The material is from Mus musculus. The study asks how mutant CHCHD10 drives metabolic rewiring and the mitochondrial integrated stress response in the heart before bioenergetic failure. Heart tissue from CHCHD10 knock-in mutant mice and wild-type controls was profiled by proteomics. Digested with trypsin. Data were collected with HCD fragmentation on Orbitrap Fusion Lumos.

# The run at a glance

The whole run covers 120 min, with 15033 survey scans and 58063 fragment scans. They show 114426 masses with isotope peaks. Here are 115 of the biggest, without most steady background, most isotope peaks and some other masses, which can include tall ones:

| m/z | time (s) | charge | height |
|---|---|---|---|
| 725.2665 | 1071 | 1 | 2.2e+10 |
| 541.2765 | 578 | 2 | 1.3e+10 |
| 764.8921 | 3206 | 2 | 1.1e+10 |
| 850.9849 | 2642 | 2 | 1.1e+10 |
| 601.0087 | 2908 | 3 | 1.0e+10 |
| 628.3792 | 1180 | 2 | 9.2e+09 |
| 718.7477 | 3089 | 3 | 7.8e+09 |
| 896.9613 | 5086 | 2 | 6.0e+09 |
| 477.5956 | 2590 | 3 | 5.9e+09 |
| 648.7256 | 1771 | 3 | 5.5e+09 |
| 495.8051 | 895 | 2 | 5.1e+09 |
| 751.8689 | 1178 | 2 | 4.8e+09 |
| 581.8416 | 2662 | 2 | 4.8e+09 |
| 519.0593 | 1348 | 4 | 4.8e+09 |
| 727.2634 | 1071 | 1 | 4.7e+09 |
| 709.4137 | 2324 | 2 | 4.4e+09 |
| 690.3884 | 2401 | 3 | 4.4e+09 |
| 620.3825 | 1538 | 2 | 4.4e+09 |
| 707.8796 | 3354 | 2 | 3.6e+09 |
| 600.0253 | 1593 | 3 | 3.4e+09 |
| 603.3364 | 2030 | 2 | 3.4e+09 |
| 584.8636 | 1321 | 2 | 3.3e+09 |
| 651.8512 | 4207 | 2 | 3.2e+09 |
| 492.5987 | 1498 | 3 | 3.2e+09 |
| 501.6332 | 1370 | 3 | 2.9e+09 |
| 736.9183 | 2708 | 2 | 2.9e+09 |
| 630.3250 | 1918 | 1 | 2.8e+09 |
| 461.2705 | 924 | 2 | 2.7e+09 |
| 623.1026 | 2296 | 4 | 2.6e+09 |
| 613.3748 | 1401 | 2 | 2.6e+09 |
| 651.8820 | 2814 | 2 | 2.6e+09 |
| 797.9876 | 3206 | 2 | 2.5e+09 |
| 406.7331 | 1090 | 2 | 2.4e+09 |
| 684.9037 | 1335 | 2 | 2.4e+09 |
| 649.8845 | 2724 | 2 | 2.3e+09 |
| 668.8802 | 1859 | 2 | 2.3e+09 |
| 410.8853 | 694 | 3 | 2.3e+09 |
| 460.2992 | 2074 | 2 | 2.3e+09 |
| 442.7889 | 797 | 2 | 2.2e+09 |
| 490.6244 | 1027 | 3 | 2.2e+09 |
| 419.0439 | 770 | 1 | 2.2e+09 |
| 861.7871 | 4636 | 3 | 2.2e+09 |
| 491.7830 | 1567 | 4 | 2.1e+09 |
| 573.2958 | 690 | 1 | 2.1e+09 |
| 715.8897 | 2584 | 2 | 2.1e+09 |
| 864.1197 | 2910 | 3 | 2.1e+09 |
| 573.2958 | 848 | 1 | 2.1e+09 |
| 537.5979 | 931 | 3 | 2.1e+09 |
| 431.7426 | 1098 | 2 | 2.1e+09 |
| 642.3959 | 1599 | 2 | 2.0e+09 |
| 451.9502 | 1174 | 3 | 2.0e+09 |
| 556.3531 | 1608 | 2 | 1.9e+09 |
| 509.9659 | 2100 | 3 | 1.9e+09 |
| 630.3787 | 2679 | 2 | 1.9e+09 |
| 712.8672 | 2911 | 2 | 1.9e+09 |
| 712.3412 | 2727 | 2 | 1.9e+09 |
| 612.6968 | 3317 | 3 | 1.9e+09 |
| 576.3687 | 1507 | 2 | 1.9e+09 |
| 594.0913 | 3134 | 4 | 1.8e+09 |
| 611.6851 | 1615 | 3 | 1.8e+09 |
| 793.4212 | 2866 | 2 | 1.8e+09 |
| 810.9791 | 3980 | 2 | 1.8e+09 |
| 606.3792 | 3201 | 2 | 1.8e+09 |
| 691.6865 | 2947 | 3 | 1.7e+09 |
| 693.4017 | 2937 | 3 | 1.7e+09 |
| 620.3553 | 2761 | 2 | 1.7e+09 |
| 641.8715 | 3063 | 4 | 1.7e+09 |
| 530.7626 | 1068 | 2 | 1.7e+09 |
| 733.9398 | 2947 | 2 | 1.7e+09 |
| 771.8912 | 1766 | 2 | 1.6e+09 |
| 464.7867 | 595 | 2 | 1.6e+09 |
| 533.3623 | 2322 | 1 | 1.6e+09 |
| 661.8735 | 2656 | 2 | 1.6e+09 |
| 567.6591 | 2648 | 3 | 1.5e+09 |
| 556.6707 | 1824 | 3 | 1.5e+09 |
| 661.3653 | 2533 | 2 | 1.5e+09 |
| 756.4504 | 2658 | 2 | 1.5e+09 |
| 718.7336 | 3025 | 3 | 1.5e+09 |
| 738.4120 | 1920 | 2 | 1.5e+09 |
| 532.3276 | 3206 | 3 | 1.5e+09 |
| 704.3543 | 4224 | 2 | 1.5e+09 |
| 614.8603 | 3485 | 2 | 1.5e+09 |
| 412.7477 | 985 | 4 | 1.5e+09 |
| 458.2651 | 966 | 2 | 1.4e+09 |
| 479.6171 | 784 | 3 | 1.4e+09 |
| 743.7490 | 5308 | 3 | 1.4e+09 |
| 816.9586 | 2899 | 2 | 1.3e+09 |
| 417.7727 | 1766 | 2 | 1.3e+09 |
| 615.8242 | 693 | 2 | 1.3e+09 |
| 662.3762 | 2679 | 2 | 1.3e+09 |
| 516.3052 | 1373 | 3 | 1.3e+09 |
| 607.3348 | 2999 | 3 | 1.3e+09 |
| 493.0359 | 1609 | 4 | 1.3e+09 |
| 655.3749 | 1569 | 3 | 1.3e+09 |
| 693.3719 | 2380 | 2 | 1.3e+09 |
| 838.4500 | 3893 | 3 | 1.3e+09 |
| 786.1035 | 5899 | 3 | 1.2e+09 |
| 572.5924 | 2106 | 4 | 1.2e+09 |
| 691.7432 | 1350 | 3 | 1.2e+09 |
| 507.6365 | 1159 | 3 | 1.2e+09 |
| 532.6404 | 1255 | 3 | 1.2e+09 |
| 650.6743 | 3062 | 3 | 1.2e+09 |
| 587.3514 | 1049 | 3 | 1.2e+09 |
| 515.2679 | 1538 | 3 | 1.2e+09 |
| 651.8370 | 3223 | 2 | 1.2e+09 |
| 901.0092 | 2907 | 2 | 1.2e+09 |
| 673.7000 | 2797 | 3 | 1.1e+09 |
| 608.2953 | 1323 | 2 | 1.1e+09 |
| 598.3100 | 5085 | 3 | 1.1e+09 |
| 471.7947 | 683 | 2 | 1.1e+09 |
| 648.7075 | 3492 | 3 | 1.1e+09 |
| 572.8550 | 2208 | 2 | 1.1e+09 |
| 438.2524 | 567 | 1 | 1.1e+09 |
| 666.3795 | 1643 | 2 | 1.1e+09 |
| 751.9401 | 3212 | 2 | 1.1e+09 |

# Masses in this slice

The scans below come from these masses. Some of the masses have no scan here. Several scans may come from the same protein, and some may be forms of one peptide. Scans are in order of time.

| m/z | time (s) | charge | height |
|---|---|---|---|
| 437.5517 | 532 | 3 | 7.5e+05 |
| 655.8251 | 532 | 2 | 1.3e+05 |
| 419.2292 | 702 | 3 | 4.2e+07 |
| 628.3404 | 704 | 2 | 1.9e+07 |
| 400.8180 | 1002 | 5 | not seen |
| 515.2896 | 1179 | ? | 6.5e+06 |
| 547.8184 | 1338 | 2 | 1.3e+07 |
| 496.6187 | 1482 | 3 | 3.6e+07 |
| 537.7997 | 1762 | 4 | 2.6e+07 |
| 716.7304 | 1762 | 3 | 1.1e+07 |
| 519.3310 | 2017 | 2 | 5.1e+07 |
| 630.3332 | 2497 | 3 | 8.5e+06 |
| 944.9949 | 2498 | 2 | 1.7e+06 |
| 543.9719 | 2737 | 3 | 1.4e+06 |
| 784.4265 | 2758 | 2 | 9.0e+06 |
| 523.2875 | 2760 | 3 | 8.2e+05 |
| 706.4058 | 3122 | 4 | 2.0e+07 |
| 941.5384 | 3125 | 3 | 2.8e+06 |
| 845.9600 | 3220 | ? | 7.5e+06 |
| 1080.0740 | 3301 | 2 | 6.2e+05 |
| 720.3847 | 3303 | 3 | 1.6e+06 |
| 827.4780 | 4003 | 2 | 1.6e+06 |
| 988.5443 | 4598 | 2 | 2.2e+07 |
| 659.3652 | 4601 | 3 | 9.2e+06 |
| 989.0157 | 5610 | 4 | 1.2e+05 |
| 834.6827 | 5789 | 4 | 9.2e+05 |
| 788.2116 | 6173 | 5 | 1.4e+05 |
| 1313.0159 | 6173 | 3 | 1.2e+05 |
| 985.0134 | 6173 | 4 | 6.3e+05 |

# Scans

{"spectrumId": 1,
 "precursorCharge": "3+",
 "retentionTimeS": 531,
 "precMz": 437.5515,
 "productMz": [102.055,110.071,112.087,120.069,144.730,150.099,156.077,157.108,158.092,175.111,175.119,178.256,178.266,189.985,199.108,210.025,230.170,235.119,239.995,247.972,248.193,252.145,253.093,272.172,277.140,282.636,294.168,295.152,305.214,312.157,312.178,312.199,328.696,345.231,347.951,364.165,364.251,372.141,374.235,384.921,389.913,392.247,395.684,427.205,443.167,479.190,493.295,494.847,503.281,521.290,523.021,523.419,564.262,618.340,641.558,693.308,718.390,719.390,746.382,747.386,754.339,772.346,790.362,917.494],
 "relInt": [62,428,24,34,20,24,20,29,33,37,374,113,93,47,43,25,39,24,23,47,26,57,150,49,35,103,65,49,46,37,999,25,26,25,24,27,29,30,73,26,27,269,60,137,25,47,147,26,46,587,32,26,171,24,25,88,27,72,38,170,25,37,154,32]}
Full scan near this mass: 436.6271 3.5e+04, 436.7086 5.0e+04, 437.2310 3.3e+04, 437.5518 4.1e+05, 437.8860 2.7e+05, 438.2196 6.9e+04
Proposed peptides:
  (+304.21)-SEPEHDHR (99%)
Peak annotations:
102.055,immonium E
110.071,immonium H
112.087,immonium R-17
157.108,y1-18
158.092,y1-17
175.119,y1
253.093,int(HD)
282.636,y4^2
294.168,y2-18
295.152,y2-17
305.214,cleaved tag
312.178,y2
364.165,int(PEH)
364.251,a1
392.247,b1
395.684,y6^2
427.205,y3
479.190,int(PEHD)
493.295,a2
503.281,b2-18
521.290,b2
564.262,y4
618.340,b3
693.308,y5
719.390,a4
747.386,b4
772.346,y6-18
790.362,y6

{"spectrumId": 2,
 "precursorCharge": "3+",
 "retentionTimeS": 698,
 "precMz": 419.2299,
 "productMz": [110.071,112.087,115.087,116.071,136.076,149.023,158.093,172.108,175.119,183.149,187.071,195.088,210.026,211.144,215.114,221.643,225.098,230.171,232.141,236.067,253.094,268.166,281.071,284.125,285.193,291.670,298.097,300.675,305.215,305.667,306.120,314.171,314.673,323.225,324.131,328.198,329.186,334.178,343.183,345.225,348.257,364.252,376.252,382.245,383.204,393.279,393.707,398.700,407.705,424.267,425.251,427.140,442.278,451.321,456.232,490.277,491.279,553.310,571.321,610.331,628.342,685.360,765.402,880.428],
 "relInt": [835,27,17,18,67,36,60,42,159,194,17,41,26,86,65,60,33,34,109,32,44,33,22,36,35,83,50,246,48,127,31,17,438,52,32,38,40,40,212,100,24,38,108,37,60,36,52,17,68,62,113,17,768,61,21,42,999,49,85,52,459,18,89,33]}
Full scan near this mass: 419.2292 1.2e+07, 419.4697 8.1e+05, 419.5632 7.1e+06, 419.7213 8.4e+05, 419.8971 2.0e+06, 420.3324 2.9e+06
Proposed peptides:
  (+304.21)-ADHGEPIGR (99%)
Peak annotations:
110.071,immonium H
112.087,immonium R-17
158.093,y1-17
175.119,y1
183.149,int(PI-28)
187.071,int(GE)
195.088,int(HG)
211.144,int(PI)
215.114,y2-17
221.643,y4^2
225.098,int(DH-28)
232.141,y2
253.094,int(DH)
268.166,int(PIG)
284.125,int(GEP)
305.215,cleaved tag
305.667,b3-18^2
306.120,int(HGE-18)
314.673,b3^2
324.131,int(HGE)
328.198,y3-17
334.178,b4-18^2
343.183,b4^2
345.225,y3
348.257,a1
376.252,b1
383.204,y7^2
398.700,b5-18^2
407.705,b5^2
424.267,y4-18
425.251,y4-17
442.278,y4
456.232,b6^2
491.279,b2
553.310,y5-18
571.321,y5
610.331,b3-18
628.342,b3
685.360,b4
765.402,y7
880.428,y8

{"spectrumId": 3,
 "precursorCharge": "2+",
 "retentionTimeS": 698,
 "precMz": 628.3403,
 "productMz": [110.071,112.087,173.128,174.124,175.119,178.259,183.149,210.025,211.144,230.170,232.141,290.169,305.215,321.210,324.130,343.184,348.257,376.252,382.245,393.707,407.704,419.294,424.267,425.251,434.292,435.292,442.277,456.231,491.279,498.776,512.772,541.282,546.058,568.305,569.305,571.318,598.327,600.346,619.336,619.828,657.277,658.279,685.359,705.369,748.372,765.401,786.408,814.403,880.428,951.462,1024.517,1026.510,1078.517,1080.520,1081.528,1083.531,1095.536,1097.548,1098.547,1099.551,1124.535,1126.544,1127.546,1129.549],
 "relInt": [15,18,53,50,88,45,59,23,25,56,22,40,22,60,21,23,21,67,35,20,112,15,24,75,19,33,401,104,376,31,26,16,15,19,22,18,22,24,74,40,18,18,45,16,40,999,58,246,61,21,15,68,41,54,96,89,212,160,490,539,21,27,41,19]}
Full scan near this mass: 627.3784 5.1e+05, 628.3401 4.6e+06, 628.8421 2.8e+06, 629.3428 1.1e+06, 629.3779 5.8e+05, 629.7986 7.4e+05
Same neutral mass as scan 2, at another charge and at about the same time. The peaks in common include that scan's b5^2, b6^2, y1, y2, y4, y5, y7 and y8.
Proposed peptides:
  (+304.21)-ADHGEPIGR (99%)
Peak annotations:
110.071,immonium H
112.087,immonium R-17
175.119,y1
183.149,int(PI-28)
211.144,int(PI)
232.141,y2
305.215,cleaved tag
324.130,int(HGE)
343.184,b4^2
348.257,a1
376.252,b1
407.704,b5^2
424.267,y4-18
425.251,y4-17
442.277,y4
456.231,b6^2
491.279,b2
512.772,b7^2
541.282,b8^2
571.318,y5
600.346,a3
619.336,precursor-18^2
619.828,precursor-17^2
685.359,b4
748.372,y7-17
765.401,y7
786.408,a5
814.403,b5
880.428,y8

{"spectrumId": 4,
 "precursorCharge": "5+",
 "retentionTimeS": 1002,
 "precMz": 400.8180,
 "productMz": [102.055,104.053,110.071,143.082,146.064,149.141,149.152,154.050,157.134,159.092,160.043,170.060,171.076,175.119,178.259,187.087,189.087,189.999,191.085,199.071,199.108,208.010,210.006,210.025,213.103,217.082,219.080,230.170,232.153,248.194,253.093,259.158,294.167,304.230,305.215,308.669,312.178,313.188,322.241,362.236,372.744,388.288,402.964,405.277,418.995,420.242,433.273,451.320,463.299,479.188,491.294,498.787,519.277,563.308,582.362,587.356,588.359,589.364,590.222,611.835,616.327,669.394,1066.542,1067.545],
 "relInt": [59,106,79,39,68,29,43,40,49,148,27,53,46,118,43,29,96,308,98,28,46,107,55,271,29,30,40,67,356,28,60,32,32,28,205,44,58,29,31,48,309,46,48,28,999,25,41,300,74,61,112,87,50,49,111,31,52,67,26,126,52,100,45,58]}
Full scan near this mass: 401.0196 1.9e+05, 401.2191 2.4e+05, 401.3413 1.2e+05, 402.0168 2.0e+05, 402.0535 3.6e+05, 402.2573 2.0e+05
Proposed peptides:
  (+304.21)-WASEPEHDHRK(+304.21) (99%)
Peak annotations:
102.055,immonium E
110.071,immonium H
159.092,immonium W
305.215,cleaved tag
372.744,y3^2
451.320,y1
463.299,a1
479.188,int(PEHD)
491.294,b1
498.787,y5^2
563.308,y6^2
611.835,y7^2

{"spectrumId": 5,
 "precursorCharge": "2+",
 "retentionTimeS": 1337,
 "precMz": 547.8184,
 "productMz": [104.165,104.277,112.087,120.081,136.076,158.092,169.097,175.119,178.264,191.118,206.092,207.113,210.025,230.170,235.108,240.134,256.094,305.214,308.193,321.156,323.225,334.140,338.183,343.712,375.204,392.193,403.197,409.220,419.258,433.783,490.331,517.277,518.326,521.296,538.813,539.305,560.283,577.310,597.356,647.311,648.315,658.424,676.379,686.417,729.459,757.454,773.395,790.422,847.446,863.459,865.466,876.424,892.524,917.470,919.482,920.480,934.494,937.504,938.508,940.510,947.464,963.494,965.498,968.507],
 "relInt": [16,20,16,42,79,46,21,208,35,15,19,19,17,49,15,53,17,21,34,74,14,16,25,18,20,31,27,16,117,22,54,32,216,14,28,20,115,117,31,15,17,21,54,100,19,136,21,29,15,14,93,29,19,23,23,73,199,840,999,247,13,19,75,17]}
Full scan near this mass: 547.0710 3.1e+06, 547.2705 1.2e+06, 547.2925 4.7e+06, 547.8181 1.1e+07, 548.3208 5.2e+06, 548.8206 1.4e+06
Proposed peptides:
  (+304.21)-NVPAAYR (99%)
Peak annotations:
112.087,immonium R-17
136.076,immonium Y
158.092,y1-17
175.119,y1
240.134,int(PAA)
305.214,cleaved tag
321.156,y2-17
338.183,y2
392.193,y3-17
403.197,int(PAAY)
409.220,y3
419.258,b1
490.331,a2
518.326,b2
538.813,precursor-18^2
539.305,precursor-17^2
560.283,y5-17
577.310,y5
658.424,a4
676.379,y6
686.417,b4
729.459,a5
757.454,b5

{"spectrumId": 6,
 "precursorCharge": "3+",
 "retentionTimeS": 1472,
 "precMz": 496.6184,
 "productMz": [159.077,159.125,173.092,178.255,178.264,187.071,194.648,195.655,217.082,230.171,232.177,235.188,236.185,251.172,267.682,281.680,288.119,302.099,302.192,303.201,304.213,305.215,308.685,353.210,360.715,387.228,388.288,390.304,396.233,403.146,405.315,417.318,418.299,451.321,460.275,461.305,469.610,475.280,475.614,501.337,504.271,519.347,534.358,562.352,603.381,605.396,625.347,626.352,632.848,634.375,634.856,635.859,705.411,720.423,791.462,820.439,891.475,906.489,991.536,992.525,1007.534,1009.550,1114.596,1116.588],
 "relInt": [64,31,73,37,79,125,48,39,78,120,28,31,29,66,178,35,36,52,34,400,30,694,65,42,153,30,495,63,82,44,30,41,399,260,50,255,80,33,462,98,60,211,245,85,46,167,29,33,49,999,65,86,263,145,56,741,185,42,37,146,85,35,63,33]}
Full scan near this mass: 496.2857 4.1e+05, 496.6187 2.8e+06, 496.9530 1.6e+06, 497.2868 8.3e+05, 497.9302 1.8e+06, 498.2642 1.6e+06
Proposed peptides: unidentified

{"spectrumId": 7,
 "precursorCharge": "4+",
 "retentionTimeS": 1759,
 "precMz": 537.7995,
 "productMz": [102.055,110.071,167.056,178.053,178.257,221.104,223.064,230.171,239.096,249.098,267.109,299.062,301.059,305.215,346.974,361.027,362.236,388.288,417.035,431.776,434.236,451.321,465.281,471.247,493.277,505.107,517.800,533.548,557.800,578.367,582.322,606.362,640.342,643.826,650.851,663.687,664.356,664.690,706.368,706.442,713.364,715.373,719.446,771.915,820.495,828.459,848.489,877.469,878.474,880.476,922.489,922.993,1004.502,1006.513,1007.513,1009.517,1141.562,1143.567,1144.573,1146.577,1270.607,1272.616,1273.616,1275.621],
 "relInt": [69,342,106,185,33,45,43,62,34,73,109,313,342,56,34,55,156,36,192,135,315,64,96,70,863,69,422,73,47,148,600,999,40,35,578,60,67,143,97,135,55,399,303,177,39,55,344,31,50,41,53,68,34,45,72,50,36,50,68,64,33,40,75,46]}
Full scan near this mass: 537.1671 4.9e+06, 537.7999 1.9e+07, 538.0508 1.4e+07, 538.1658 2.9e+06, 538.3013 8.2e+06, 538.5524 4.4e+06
Proposed peptides:
  (+304.21)-GMIIEHEGDRPASK(+304.21) (99%)
Peak annotations:
102.055,immonium E
110.071,immonium H
249.098,int(EH-18)
267.109,int(EH)
305.215,cleaved tag
362.236,b1
431.776,y5^2
434.236,y9^3
451.321,y1
465.281,a2
493.277,b2
517.800,y7^2
533.548,precursor-17^4
557.800,b7^2
578.367,a3
582.322,y8^2
606.362,b3
643.826,b9^2
650.851,y9^2
706.368,y10-18^2
706.442,y4
713.364,b10-17^2
715.373,y10^2
719.446,b4
771.915,y11^2
820.495,a5
828.459,y12^2
848.489,b5

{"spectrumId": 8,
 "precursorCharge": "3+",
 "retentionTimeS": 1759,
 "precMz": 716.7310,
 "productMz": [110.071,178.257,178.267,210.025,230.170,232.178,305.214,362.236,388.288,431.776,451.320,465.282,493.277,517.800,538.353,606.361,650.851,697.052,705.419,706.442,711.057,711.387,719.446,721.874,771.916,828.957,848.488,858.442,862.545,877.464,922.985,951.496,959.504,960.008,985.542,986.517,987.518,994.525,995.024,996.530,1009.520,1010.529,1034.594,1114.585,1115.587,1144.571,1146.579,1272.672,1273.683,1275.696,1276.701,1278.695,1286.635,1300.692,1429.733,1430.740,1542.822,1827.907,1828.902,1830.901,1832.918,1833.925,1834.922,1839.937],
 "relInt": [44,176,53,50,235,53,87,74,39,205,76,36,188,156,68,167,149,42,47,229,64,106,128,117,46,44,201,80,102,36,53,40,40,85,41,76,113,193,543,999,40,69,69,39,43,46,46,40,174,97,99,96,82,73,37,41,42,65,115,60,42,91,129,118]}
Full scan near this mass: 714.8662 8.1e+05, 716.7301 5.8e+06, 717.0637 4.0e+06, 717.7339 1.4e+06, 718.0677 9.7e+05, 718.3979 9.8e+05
Same neutral mass as scan 7, in a different charge state and at about the same time. Shared peaks include that scan's b4, b5, y1, y4, y5^2, y7^2, y9^2 and y11^2.
Proposed peptides:
  (+304.21)-GMIIEHEGDRPASK(+304.21) (99%)
Peak annotations:
110.071,immonium H
305.214,cleaved tag
362.236,b1
431.776,y5^2
451.320,y1
465.282,a2
493.277,b2
517.800,y7^2
538.353,y2
606.361,b3
650.851,y9^2
706.442,y4
711.057,precursor-17^3
711.387,precursor-17^3 iso1
719.446,b4
721.874,b10^2
771.916,y11^2
848.488,b5
862.545,y5
985.542,b6
1034.594,y7
1114.585,b7
1115.587,b7 iso1
1286.635,b9
1300.692,y9
1429.733,y10
1430.740,y10 iso1
1542.822,y11

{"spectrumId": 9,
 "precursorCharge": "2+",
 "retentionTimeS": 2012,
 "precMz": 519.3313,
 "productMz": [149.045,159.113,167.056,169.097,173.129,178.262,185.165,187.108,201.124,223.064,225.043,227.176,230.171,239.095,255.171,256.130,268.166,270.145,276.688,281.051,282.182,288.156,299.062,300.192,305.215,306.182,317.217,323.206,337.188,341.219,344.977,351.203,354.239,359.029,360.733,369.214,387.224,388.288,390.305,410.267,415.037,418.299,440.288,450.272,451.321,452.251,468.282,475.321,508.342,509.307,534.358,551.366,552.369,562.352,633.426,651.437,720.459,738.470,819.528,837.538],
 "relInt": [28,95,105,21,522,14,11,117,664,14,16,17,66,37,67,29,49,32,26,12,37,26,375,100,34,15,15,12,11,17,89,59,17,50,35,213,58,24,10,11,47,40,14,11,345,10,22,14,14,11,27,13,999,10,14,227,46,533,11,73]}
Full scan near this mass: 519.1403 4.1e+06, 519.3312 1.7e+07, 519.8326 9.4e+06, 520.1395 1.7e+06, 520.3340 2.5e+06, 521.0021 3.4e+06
Proposed peptides:
  SLVSVTK(+304.21) (98%)
Peak annotations:
159.113,int(VS-28)
169.097,int(VS-18)
173.129,a2
187.108,int(VS)
201.124,b2
270.145,int(SVT-18)
282.182,b3-18
288.156,int(SVT)
300.192,b3
305.215,cleaved tag
360.733,y4-18^2
369.214,b4-18
387.224,b4
410.267,y5-18^2
451.321,y1
468.282,b5-18
534.358,y2-18
552.369,y2
633.426,y3-18
651.437,y3
720.459,y4-18
738.470,y4
819.528,y5-18
837.538,y5

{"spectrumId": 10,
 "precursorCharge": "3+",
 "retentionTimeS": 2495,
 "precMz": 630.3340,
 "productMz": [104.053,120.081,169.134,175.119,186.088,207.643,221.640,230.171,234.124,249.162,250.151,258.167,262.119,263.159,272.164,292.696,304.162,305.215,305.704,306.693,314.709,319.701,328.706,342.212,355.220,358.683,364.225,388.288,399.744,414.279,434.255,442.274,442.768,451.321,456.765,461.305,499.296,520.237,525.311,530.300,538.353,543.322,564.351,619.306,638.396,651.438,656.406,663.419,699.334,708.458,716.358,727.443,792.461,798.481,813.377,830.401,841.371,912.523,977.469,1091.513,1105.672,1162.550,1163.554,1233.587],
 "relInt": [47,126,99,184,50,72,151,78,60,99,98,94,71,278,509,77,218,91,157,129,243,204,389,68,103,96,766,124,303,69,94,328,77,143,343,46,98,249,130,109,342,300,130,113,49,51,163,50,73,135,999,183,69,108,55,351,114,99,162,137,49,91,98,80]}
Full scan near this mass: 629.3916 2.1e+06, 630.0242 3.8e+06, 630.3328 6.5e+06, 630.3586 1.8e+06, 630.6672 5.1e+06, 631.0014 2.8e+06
Proposed peptides:
  (+304.21)-HTLAANFNPVSEER (99%)
Peak annotations:
120.081,immonium F
175.119,y1
186.088,int(AN)
221.640,b1^2
234.124,int(NF-28)
262.119,int(NF)
263.159,b2-18^2
272.164,b2^2
304.162,y2
305.215,cleaved tag
319.701,b3-18^2
328.706,b3^2
355.220,b4-18^2
358.683,y6^2
364.225,b4^2
399.744,b5^2
414.279,a1
442.274,b1
456.765,b6^2
520.237,y4
525.311,b2-18
530.300,b7^2
543.322,b2
619.306,y5
638.396,b3-18
656.406,b3
699.334,y6-17
716.358,y6
727.443,b4
798.481,b5
813.377,y7-17
830.401,y7
912.523,b6
977.469,y8
1091.513,y9
1162.550,y10
1163.554,y10 iso1
1233.587,y11

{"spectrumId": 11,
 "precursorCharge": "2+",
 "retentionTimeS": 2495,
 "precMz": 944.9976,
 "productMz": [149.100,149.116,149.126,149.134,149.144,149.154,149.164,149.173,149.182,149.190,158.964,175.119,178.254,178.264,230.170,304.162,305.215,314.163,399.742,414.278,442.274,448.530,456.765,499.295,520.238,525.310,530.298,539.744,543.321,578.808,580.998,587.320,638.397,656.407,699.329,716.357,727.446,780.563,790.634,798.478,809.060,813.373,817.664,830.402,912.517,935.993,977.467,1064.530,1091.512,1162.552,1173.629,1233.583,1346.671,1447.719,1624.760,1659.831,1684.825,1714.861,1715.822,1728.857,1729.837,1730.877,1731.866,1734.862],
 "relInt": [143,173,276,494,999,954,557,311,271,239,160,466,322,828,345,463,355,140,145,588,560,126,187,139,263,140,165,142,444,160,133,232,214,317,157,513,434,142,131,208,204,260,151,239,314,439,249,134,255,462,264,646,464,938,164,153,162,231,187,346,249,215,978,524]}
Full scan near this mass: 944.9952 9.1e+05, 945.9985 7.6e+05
The same neutral mass as scan 10, at another charge and at about the same time. Shared peaks include scan 10's y2, y4, y6, y7, y8, y9, y10 and y11.
Proposed peptides:
  (+304.21)-HTLAANFNPVSEER (99%)
Peak annotations:
175.119,y1
304.162,y2
305.215,cleaved tag
414.278,a1
442.274,b1
520.238,y4
525.310,b2-18
530.298,b7^2
543.321,b2
578.808,b8-17^2
587.320,b8^2
638.397,b3-18
656.407,b3
699.329,y6-17
716.357,y6
727.446,b4
798.478,b5
813.373,y7-17
830.402,y7
912.517,b6
935.993,precursor-18^2
977.467,y8
1091.512,y9
1162.552,y10
1173.629,b8
1233.583,y11
1346.671,y12
1447.719,y13
1714.861,b13

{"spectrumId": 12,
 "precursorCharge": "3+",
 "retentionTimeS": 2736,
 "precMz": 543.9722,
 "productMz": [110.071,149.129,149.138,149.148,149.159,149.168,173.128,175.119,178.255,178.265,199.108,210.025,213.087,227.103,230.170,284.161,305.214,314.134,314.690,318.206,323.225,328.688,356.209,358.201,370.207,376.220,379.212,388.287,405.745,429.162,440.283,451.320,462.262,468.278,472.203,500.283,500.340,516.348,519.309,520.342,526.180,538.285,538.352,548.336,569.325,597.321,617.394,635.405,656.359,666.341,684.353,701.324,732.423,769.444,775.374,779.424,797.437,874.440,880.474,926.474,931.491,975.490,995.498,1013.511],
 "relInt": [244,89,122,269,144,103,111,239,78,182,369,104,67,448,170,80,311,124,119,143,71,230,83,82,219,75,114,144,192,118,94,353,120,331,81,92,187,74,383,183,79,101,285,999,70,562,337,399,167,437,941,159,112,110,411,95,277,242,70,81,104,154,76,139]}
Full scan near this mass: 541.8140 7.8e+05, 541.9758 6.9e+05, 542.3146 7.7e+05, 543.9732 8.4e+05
Proposed peptides: no peptide assigned

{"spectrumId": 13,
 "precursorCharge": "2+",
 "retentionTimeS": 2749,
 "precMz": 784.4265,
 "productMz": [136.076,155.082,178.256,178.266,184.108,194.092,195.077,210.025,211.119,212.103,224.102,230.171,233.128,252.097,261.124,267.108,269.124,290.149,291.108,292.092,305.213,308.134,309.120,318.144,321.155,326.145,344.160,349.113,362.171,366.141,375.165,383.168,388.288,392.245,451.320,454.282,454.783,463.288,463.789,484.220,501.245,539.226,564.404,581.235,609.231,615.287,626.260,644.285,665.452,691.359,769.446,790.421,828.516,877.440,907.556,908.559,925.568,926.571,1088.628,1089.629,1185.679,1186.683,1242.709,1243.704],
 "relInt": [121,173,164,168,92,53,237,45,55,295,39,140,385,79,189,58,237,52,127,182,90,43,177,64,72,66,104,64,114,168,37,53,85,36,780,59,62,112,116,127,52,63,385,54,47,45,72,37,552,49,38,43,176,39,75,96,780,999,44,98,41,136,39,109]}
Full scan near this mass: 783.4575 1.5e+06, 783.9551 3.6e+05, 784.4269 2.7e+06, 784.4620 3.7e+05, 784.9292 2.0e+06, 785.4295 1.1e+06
Proposed peptides:
  NPNGPYPYTLK(+304.21) (99%)
Peak annotations:
136.076,immonium Y
155.082,int(GP)
184.108,a2
194.092,b2-18
195.077,b2-17
212.103,b2
233.128,int(PY-28)
261.124,int(PY)
269.124,int(PNG)
305.213,cleaved tag
308.134,b3-18
309.120,b3-17
318.144,int(GPY)
326.145,b3
344.160,int(PYT-18)
362.171,int(PYT)
366.141,b4-17
383.168,b4
451.320,y1
454.282,y5-18^2
454.783,y5-18^2 iso1
463.288,y5^2
463.789,y5^2 iso1
564.404,y2
626.260,b6-17
665.452,y3
828.516,y4
907.556,y5-18
925.568,y5
1088.628,y6
1185.679,y7
1242.709,y8

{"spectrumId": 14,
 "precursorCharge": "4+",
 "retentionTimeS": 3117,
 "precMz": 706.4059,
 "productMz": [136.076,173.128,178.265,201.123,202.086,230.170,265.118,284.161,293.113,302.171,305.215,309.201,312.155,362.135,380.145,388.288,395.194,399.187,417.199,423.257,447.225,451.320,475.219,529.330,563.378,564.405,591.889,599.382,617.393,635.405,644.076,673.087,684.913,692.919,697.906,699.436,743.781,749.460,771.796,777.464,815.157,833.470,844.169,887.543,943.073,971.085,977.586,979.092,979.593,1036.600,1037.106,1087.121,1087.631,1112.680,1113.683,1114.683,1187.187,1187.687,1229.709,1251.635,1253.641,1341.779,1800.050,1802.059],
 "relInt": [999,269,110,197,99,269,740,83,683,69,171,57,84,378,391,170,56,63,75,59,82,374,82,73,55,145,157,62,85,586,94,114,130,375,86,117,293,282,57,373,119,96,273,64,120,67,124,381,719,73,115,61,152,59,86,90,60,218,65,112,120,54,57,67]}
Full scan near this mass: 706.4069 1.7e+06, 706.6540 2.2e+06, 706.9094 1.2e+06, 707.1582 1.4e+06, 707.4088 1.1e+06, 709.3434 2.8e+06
Proposed peptides:
  YESLTDPSK(+304.21)LDSGK(+304.21)ELK(+304.21) (99%)
Peak annotations:
136.076,immonium Y
173.128,int(SL-28)
201.123,int(SL)
265.118,a2
284.161,int(SLT-18)
293.113,b2
302.171,int(SLT)
305.215,cleaved tag
362.135,b3-18
380.145,b3
417.199,int(SLTD)
451.320,y1
475.219,b4-18
563.378,y4^2
564.405,y2
591.889,y5^2
599.382,int(PSK(+304.21)-18)
617.393,int(PSK(+304.21))
635.405,y6^2
644.076,y9^3
673.087,y10^3
692.919,y7^2
743.781,y12^3
749.460,y8^2
777.464,y13^3
815.157,y14^3
844.169,y15^3

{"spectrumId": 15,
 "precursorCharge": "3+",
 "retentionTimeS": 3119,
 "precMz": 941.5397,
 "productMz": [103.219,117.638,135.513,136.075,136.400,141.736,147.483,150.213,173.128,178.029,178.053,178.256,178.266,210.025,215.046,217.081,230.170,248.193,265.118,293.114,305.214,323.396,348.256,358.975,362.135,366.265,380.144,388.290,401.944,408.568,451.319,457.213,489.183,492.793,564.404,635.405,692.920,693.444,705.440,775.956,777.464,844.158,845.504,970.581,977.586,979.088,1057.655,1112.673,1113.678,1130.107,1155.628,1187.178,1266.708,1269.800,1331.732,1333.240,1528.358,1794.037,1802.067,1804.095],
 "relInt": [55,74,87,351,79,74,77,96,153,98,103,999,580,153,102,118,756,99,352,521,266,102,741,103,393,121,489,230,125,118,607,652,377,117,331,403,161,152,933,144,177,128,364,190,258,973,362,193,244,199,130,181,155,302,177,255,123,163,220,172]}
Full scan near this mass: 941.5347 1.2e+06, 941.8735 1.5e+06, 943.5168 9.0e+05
Same neutral mass as scan 14, at another charge and at about the same time. Recurring here: scan 14's b2, b3, y1, y2, y6^2 and y7^2.
Proposed peptides:
  YESLTDPSK(+304.21)LDSGK(+304.21)ELK(+304.21) (99%)
Peak annotations:
136.075,immonium Y
265.118,a2
293.114,b2
305.214,cleaved tag
362.135,b3-18
380.144,b3
451.319,y1
564.404,y2
635.405,y6^2
692.920,y7^2
693.444,y3
845.504,int(PSK(+304.21)LD)
1057.655,y11^2
1130.107,b15^2
1269.800,y6

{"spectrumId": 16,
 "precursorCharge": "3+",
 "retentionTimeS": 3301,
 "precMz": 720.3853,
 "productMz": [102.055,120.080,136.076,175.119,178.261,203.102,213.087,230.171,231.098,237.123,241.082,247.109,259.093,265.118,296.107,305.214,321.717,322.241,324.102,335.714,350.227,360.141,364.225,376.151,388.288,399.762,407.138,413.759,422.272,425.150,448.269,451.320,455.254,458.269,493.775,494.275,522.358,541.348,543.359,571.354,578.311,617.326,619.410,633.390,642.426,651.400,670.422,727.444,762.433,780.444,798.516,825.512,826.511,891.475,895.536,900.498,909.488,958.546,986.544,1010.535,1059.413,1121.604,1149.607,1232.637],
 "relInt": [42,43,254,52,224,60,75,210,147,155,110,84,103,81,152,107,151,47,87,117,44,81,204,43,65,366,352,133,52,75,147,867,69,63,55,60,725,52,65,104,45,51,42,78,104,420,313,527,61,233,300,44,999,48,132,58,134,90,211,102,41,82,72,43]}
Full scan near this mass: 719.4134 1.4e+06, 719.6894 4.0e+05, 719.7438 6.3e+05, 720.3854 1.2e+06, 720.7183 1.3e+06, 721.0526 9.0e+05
Proposed peptides:
  (+304.21)-H(+15.99)LVGVC(+57.02)YTEEEAK(+304.21) (90%)
Peak annotations:
102.055,immonium E
136.076,immonium Y
203.102,int(TE-28)
213.087,int(TE-18)
231.098,int(TE)
237.123,int(YT-28)
241.082,int(EE-18)
247.109,int(YT-18)
259.093,int(EE)
265.118,int(YT)
296.107,int(C(+57.02)Y-28)
305.214,cleaved tag
324.102,int(C(+57.02)Y)
335.714,b3^2
360.141,int(TEE)
364.225,b4^2
407.138,int(C(+57.02)YT-18)
413.759,b5^2
425.150,int(C(+57.02)YT)
451.320,y1
458.269,b1
493.775,b6^2
494.275,b6^2 iso1
522.358,y2
543.359,a2
571.354,b2
633.390,y3-18
642.426,a3
651.400,y3
670.422,b3
727.444,b4
762.433,y4-18
780.444,y4
798.516,a5
826.511,b5
891.475,y5-18
909.488,y5
958.546,a6
986.544,b6
1010.535,y6
1121.604,a7
1149.607,b7
1232.637,b8-18

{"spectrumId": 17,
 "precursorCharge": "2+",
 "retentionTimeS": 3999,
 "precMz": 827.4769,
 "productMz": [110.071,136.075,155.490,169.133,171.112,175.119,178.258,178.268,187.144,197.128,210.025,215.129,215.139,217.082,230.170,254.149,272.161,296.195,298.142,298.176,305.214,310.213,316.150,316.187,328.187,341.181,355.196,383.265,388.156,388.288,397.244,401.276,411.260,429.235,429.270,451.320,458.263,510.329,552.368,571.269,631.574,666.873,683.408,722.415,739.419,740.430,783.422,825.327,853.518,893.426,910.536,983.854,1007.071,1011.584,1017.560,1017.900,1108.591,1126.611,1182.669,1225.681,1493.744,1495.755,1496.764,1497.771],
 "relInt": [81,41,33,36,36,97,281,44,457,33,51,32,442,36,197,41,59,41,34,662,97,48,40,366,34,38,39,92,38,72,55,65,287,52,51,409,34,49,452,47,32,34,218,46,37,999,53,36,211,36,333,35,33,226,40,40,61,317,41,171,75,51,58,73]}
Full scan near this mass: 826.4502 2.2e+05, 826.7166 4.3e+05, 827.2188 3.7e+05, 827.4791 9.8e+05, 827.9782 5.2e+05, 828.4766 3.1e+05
Proposed peptides:
  TLTIVDTGIGMTK(+304.21) (50%)
  TLTLVDTGIGMTK(+304.21) (50%)
The I/L forms fit the peaks equally well.
Peak annotations, taking the likeliest candidate:
171.112,int(GI)
187.144,a2
197.128,b2-18
215.139,b2
217.082,int(DT)
254.149,int(TGI-18)
272.161,int(TGI)
298.142,int(VDT-18)
298.176,b3-18
305.214,cleaved tag
316.150,int(VDT)
316.187,b3
328.187,int(IVD)
401.276,a4
411.260,b4-18
429.235,int(TIVD)
429.270,b4
451.320,y1
510.329,b5-18
552.368,y2
683.408,y3
722.415,y4-18
740.430,y4
783.422,b8-18
853.518,y5
910.536,y6
1011.584,y7
1108.591,y8-18
1126.611,y8
1225.681,y9

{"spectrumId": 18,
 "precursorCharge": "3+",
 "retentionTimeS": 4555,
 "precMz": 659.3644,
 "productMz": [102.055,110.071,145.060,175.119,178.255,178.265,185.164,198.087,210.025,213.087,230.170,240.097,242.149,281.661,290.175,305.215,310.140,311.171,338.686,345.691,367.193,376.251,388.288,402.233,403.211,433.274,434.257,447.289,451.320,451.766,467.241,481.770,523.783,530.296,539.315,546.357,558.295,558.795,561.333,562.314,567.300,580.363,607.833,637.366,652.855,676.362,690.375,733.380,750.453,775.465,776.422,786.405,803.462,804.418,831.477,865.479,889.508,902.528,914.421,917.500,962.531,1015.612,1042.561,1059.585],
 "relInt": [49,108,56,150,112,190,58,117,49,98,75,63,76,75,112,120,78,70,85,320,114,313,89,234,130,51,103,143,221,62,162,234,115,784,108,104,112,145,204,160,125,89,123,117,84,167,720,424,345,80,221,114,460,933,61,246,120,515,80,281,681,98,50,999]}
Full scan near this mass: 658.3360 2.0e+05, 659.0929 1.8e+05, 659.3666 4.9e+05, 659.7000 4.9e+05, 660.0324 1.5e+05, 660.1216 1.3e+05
Proposed peptides:
  (+304.21)-AANN(+0.98)GALPPDLSYIVR (60%)
  (+304.21)-AAN(+0.98)NGALPPDLSYIVR (40%)
The peaks do not settle the modification site.
Peak annotations, taking the likeliest candidate:
175.119,y1
213.087,int(PD)
242.149,int(GAL)
305.215,cleaved tag
310.140,int(PPD)
376.251,b1
447.289,b2
481.770,y8^2
530.296,y9^2
561.333,b3
637.366,y5
676.362,b4
733.380,b5
750.453,y6
776.422,a6
786.405,b6-18
804.418,b6
865.479,y7
889.508,a7
917.500,b7
962.531,y8
1042.561,y9-17
1059.585,y9

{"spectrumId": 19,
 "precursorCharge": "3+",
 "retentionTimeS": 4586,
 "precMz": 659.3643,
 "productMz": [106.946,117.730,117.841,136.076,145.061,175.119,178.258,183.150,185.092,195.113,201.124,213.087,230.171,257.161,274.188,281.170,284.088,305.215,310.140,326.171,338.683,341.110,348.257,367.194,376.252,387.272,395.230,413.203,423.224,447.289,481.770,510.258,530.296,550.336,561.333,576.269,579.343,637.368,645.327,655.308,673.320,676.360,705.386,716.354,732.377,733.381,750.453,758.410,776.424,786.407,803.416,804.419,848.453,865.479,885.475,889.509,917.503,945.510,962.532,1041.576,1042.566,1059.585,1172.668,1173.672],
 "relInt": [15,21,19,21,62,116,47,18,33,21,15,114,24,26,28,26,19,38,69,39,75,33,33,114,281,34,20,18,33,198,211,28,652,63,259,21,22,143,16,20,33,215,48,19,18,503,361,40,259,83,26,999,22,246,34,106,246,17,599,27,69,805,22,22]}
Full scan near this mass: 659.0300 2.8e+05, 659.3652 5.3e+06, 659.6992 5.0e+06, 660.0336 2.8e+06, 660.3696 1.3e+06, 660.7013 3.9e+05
Proposed peptides:
  (+304.21)-AANN(+0.98)GALPPDLSYIVR (99%)
Peak annotations:
136.076,immonium Y
175.119,y1
185.092,int(PD-28)
195.113,int(PP)
201.124,int(LS)
213.087,int(PD)
257.161,y2-17
274.188,y2
305.215,cleaved tag
310.140,int(PPD)
326.171,int(PDL)
348.257,a1
376.252,b1
387.272,y3
413.203,int(PDLS)
423.224,int(LPPD)
447.289,b2
481.770,y8^2
510.258,int(PPDLS)
530.296,y9^2
550.336,y4
561.333,b3
576.269,int(PDLSY)
637.368,y5
673.320,int(PPDLSY)
676.360,b4
705.386,a5
716.354,b5-17
733.381,b5
750.453,y6
776.424,a6
786.407,b6-18
804.419,b6
848.453,y7-17
865.479,y7
889.509,a7
917.503,b7
945.510,y8-17
962.532,y8
1041.576,y9-18
1042.566,y9-17
1059.585,y9
1172.668,y10
1173.672,y10 iso1

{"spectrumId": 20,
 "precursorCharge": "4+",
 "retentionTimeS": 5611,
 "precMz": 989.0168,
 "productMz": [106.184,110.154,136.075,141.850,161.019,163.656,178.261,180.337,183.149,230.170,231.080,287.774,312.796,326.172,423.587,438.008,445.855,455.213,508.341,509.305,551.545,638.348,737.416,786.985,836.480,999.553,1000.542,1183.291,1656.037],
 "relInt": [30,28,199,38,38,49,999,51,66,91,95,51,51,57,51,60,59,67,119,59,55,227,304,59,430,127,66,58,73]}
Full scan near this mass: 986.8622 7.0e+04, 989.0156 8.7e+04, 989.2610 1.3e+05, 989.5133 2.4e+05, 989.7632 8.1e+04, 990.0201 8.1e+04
Proposed peptides:
  (+304.21)-GFEVVYM(+15.99)TEPIDEYC(+57.02)VQQLK(+304.21)EFDGK(+304.21) (90%)
Peak annotations:
136.075,immonium Y
326.172,int(PID)
455.213,int(EPID)
508.341,y2
509.305,b2
638.348,b3
737.416,b4
836.480,b5
999.553,b6

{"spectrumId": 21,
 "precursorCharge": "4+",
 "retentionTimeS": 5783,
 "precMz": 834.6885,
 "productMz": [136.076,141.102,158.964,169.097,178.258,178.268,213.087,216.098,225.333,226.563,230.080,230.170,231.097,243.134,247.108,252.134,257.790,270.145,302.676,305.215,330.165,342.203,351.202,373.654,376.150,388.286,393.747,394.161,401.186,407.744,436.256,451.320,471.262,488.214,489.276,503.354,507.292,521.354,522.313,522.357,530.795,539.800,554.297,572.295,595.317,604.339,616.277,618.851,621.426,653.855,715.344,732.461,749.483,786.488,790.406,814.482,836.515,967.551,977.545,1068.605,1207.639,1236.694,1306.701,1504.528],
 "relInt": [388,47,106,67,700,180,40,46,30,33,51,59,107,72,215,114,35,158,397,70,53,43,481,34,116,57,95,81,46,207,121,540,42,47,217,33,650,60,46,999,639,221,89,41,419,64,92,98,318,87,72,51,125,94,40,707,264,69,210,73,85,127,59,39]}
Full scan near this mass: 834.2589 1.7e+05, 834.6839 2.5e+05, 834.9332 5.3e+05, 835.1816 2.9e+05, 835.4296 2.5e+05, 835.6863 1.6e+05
Proposed peptides:
  (+304.21)-MAPPIYTEVLEYDDGTPATMSQVAK(+304.21) (90%)
Peak annotations:
136.076,immonium Y
141.102,int(AP-28)
169.097,int(AP)
213.087,int(TE-18)
216.098,int(SQ)
231.097,int(TE)
243.134,int(LE)
252.134,int(TPA-18)
270.145,int(TPA)
305.215,cleaved tag
330.165,int(TEV)
342.203,int(EVL)
376.150,int(YTE-18)
394.161,int(YTE)
401.186,int(PATM)
436.256,b1
451.320,y1
471.262,int(PPIY)
488.214,int(PATMS)
507.292,b2
522.357,y2
604.339,b3
616.277,int(PATMSQ)
618.851,y9^2
621.426,y3
732.461,y4-17
749.483,y4
786.488,a5
814.482,b5
836.515,y5
967.551,y6
977.545,b6
1068.605,y7
1207.639,b8
1236.694,y9
1306.701,b9

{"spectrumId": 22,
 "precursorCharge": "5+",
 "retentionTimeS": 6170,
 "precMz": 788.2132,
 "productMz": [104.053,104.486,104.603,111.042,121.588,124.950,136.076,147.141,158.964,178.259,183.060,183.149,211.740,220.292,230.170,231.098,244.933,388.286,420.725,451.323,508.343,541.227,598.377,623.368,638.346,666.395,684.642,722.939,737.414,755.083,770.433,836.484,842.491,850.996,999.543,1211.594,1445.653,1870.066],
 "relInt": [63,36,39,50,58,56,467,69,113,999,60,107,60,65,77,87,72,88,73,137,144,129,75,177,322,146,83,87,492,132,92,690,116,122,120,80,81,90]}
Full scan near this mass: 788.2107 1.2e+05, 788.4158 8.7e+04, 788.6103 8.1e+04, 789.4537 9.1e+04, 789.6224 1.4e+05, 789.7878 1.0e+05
Against scan 20, the neutral mass is about 16.01 Da lighter. Shared peaks include scan 20's b3, b4, b5, b6 and y2.
Proposed peptides:
  (+304.21)-GFEVVYMTEPIDEYC(+57.02)VQQLK(+304.21)EFDGK(+304.21) (90%)
Peak annotations:
104.053,immonium M
136.076,immonium Y
231.098,int(TE)
451.323,y1
508.343,y2
623.368,y3
638.346,b3
666.395,y6^2
722.939,y7^2
737.414,b4
770.433,y4
836.484,b5
842.491,y9-17^2
850.996,y9^2
999.543,b6

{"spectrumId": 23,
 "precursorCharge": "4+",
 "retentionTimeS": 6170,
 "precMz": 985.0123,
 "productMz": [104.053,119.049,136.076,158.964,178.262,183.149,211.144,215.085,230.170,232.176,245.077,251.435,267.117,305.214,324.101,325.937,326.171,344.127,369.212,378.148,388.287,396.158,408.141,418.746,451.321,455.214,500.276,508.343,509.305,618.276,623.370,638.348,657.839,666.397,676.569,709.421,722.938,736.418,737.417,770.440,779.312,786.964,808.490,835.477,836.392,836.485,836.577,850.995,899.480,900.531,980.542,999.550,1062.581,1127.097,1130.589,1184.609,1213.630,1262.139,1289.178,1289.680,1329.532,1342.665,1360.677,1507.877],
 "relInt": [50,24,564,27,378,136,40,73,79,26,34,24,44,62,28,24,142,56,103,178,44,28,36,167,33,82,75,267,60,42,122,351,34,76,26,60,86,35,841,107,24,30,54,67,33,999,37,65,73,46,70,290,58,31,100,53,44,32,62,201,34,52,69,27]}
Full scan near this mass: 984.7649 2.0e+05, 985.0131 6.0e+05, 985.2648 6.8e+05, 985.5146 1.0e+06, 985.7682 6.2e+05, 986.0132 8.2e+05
The same neutral mass as scan 22, in a different charge state and at about the same time. Shared peaks include that scan's b6, y1, y2, y3, y4, y6^2, y7^2 and y9^2.
Proposed peptides:
  (+304.21)-GFEVVYMTEPIDEYC(+57.02)VQQLK(+304.21)EFDGK(+304.21) (99%)
Peak annotations:
104.053,immonium M
136.076,immonium Y
183.149,int(PI-28)
211.144,int(PI)
245.077,int(DE)
305.214,cleaved tag
324.101,int(YC(+57.02))
326.171,int(PID)
378.148,int(YMT-18)
396.158,int(YMT)
408.141,int(DEY)
451.321,y1
455.214,int(EPID)
508.343,y2
509.305,b2
618.276,int(PIDEY)
623.370,y3
638.348,b3
666.397,y6^2
709.421,a4
722.938,y7^2
737.417,b4
770.440,y4
786.964,y8^2
808.490,a5
836.485,b5
850.995,y9^2
899.480,y5
900.531,y10^2
980.542,y11^2
999.550,b6
1130.589,b7
1213.630,b8-18
1289.178,y16^2
1342.665,b9-18
1360.677,b9

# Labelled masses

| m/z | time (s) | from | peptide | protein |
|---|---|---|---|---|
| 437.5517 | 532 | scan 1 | (+304.21)-SEPEHDHR | Cyc1 |
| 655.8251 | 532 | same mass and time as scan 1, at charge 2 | (+304.21)-SEPEHDHR | Cyc1 |
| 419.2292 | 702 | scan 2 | (+304.21)-ADHGEPIGR | Hsp90ab1 |
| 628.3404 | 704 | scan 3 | (+304.21)-ADHGEPIGR | Hsp90ab1 |
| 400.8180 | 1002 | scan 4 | (+304.21)-WASEPEHDHRK(+304.21) | Cyc1 |
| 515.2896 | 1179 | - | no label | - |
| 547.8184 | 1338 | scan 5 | (+304.21)-NVPAAYR | M6pr |
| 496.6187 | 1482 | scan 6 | no label | - |
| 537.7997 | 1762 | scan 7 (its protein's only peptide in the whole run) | (+304.21)-GMIIEHEGDRPASK(+304.21) | Slc8a1 (rests on one peptide) |
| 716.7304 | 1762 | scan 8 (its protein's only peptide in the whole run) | (+304.21)-GMIIEHEGDRPASK(+304.21) | Slc8a1 (rests on one peptide) |
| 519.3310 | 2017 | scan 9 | SLVSVTK(+304.21) | Hsp90ab1 |
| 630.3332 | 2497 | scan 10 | (+304.21)-HTLAANFNPVSEER | M6pr |
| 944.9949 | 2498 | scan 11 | (+304.21)-HTLAANFNPVSEER | M6pr |
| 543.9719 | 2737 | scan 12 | no label | - |
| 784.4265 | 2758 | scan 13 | NPNGPYPYTLK(+304.21) | Hnrnpl |
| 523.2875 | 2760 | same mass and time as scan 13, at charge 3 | NPNGPYPYTLK(+304.21) | Hnrnpl |
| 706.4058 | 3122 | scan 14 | YESLTDPSK(+304.21)LDSGK(+304.21)ELK(+304.21) | Hsp90ab1 |
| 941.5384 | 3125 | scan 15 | YESLTDPSK(+304.21)LDSGK(+304.21)ELK(+304.21) | Hsp90ab1 |
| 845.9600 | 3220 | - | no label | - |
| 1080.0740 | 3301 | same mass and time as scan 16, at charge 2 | (+304.21)-H(+15.99)LVGVC(+57.02)YTEEEAK(+304.21) | Cyc1 |
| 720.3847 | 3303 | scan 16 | (+304.21)-H(+15.99)LVGVC(+57.02)YTEEEAK(+304.21) | Cyc1 |
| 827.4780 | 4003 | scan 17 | TLTIVDTGIGMTK(+304.21) (I or L uncertain) | Hsp90ab1 (or a close relative) |
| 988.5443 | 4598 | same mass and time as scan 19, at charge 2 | (+304.21)-AANN(+0.98)GALPPDLSYIVR | Cyc1 |
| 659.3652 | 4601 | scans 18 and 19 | (+304.21)-AANN(+0.98)GALPPDLSYIVR | Cyc1 |
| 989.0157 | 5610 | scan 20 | (+304.21)-GFEVVYM(+15.99)TEPIDEYC(+57.02)VQQLK(+304.21)EFDGK(+304.21) | Hsp90ab1 |
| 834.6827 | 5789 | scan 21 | (+304.21)-MAPPIYTEVLEYDDGTPATMSQVAK(+304.21) | Cyc1 |
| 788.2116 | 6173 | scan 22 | (+304.21)-GFEVVYMTEPIDEYC(+57.02)VQQLK(+304.21)EFDGK(+304.21) | Hsp90ab1 |
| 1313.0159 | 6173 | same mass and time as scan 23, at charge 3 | (+304.21)-GFEVVYMTEPIDEYC(+57.02)VQQLK(+304.21)EFDGK(+304.21) | Hsp90ab1 |
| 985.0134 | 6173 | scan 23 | (+304.21)-GFEVVYMTEPIDEYC(+57.02)VQQLK(+304.21)EFDGK(+304.21) | Hsp90ab1 |

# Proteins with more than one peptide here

- Scans 1, 4, 16, 18, 19 and 21: 5 peptides of Cytochrome c1, heme protein, mitochondrial (Cyc1, Q9D0M3). These scans cover residues 134-146, 187-202, 244-268 and 276-286 of its 325 residues.
- Scans 2, 3, 9, 14, 15, 17, 20, 22 and 23: 5 peptides of Heat shock protein HSP 90-beta (Hsp90ab1, P11499). These scans cover residues 56-72, 83-95, 169-177 and 507-538 of its 724 residues. 1 of the peptides could also come from a close relative.
- Scans 5, 10 and 11: 2 peptides of Cation-dependent mannose-6-phosphate receptor (M6pr, P24668). These scans cover residues 149-162 and 251-257 of its 278 residues.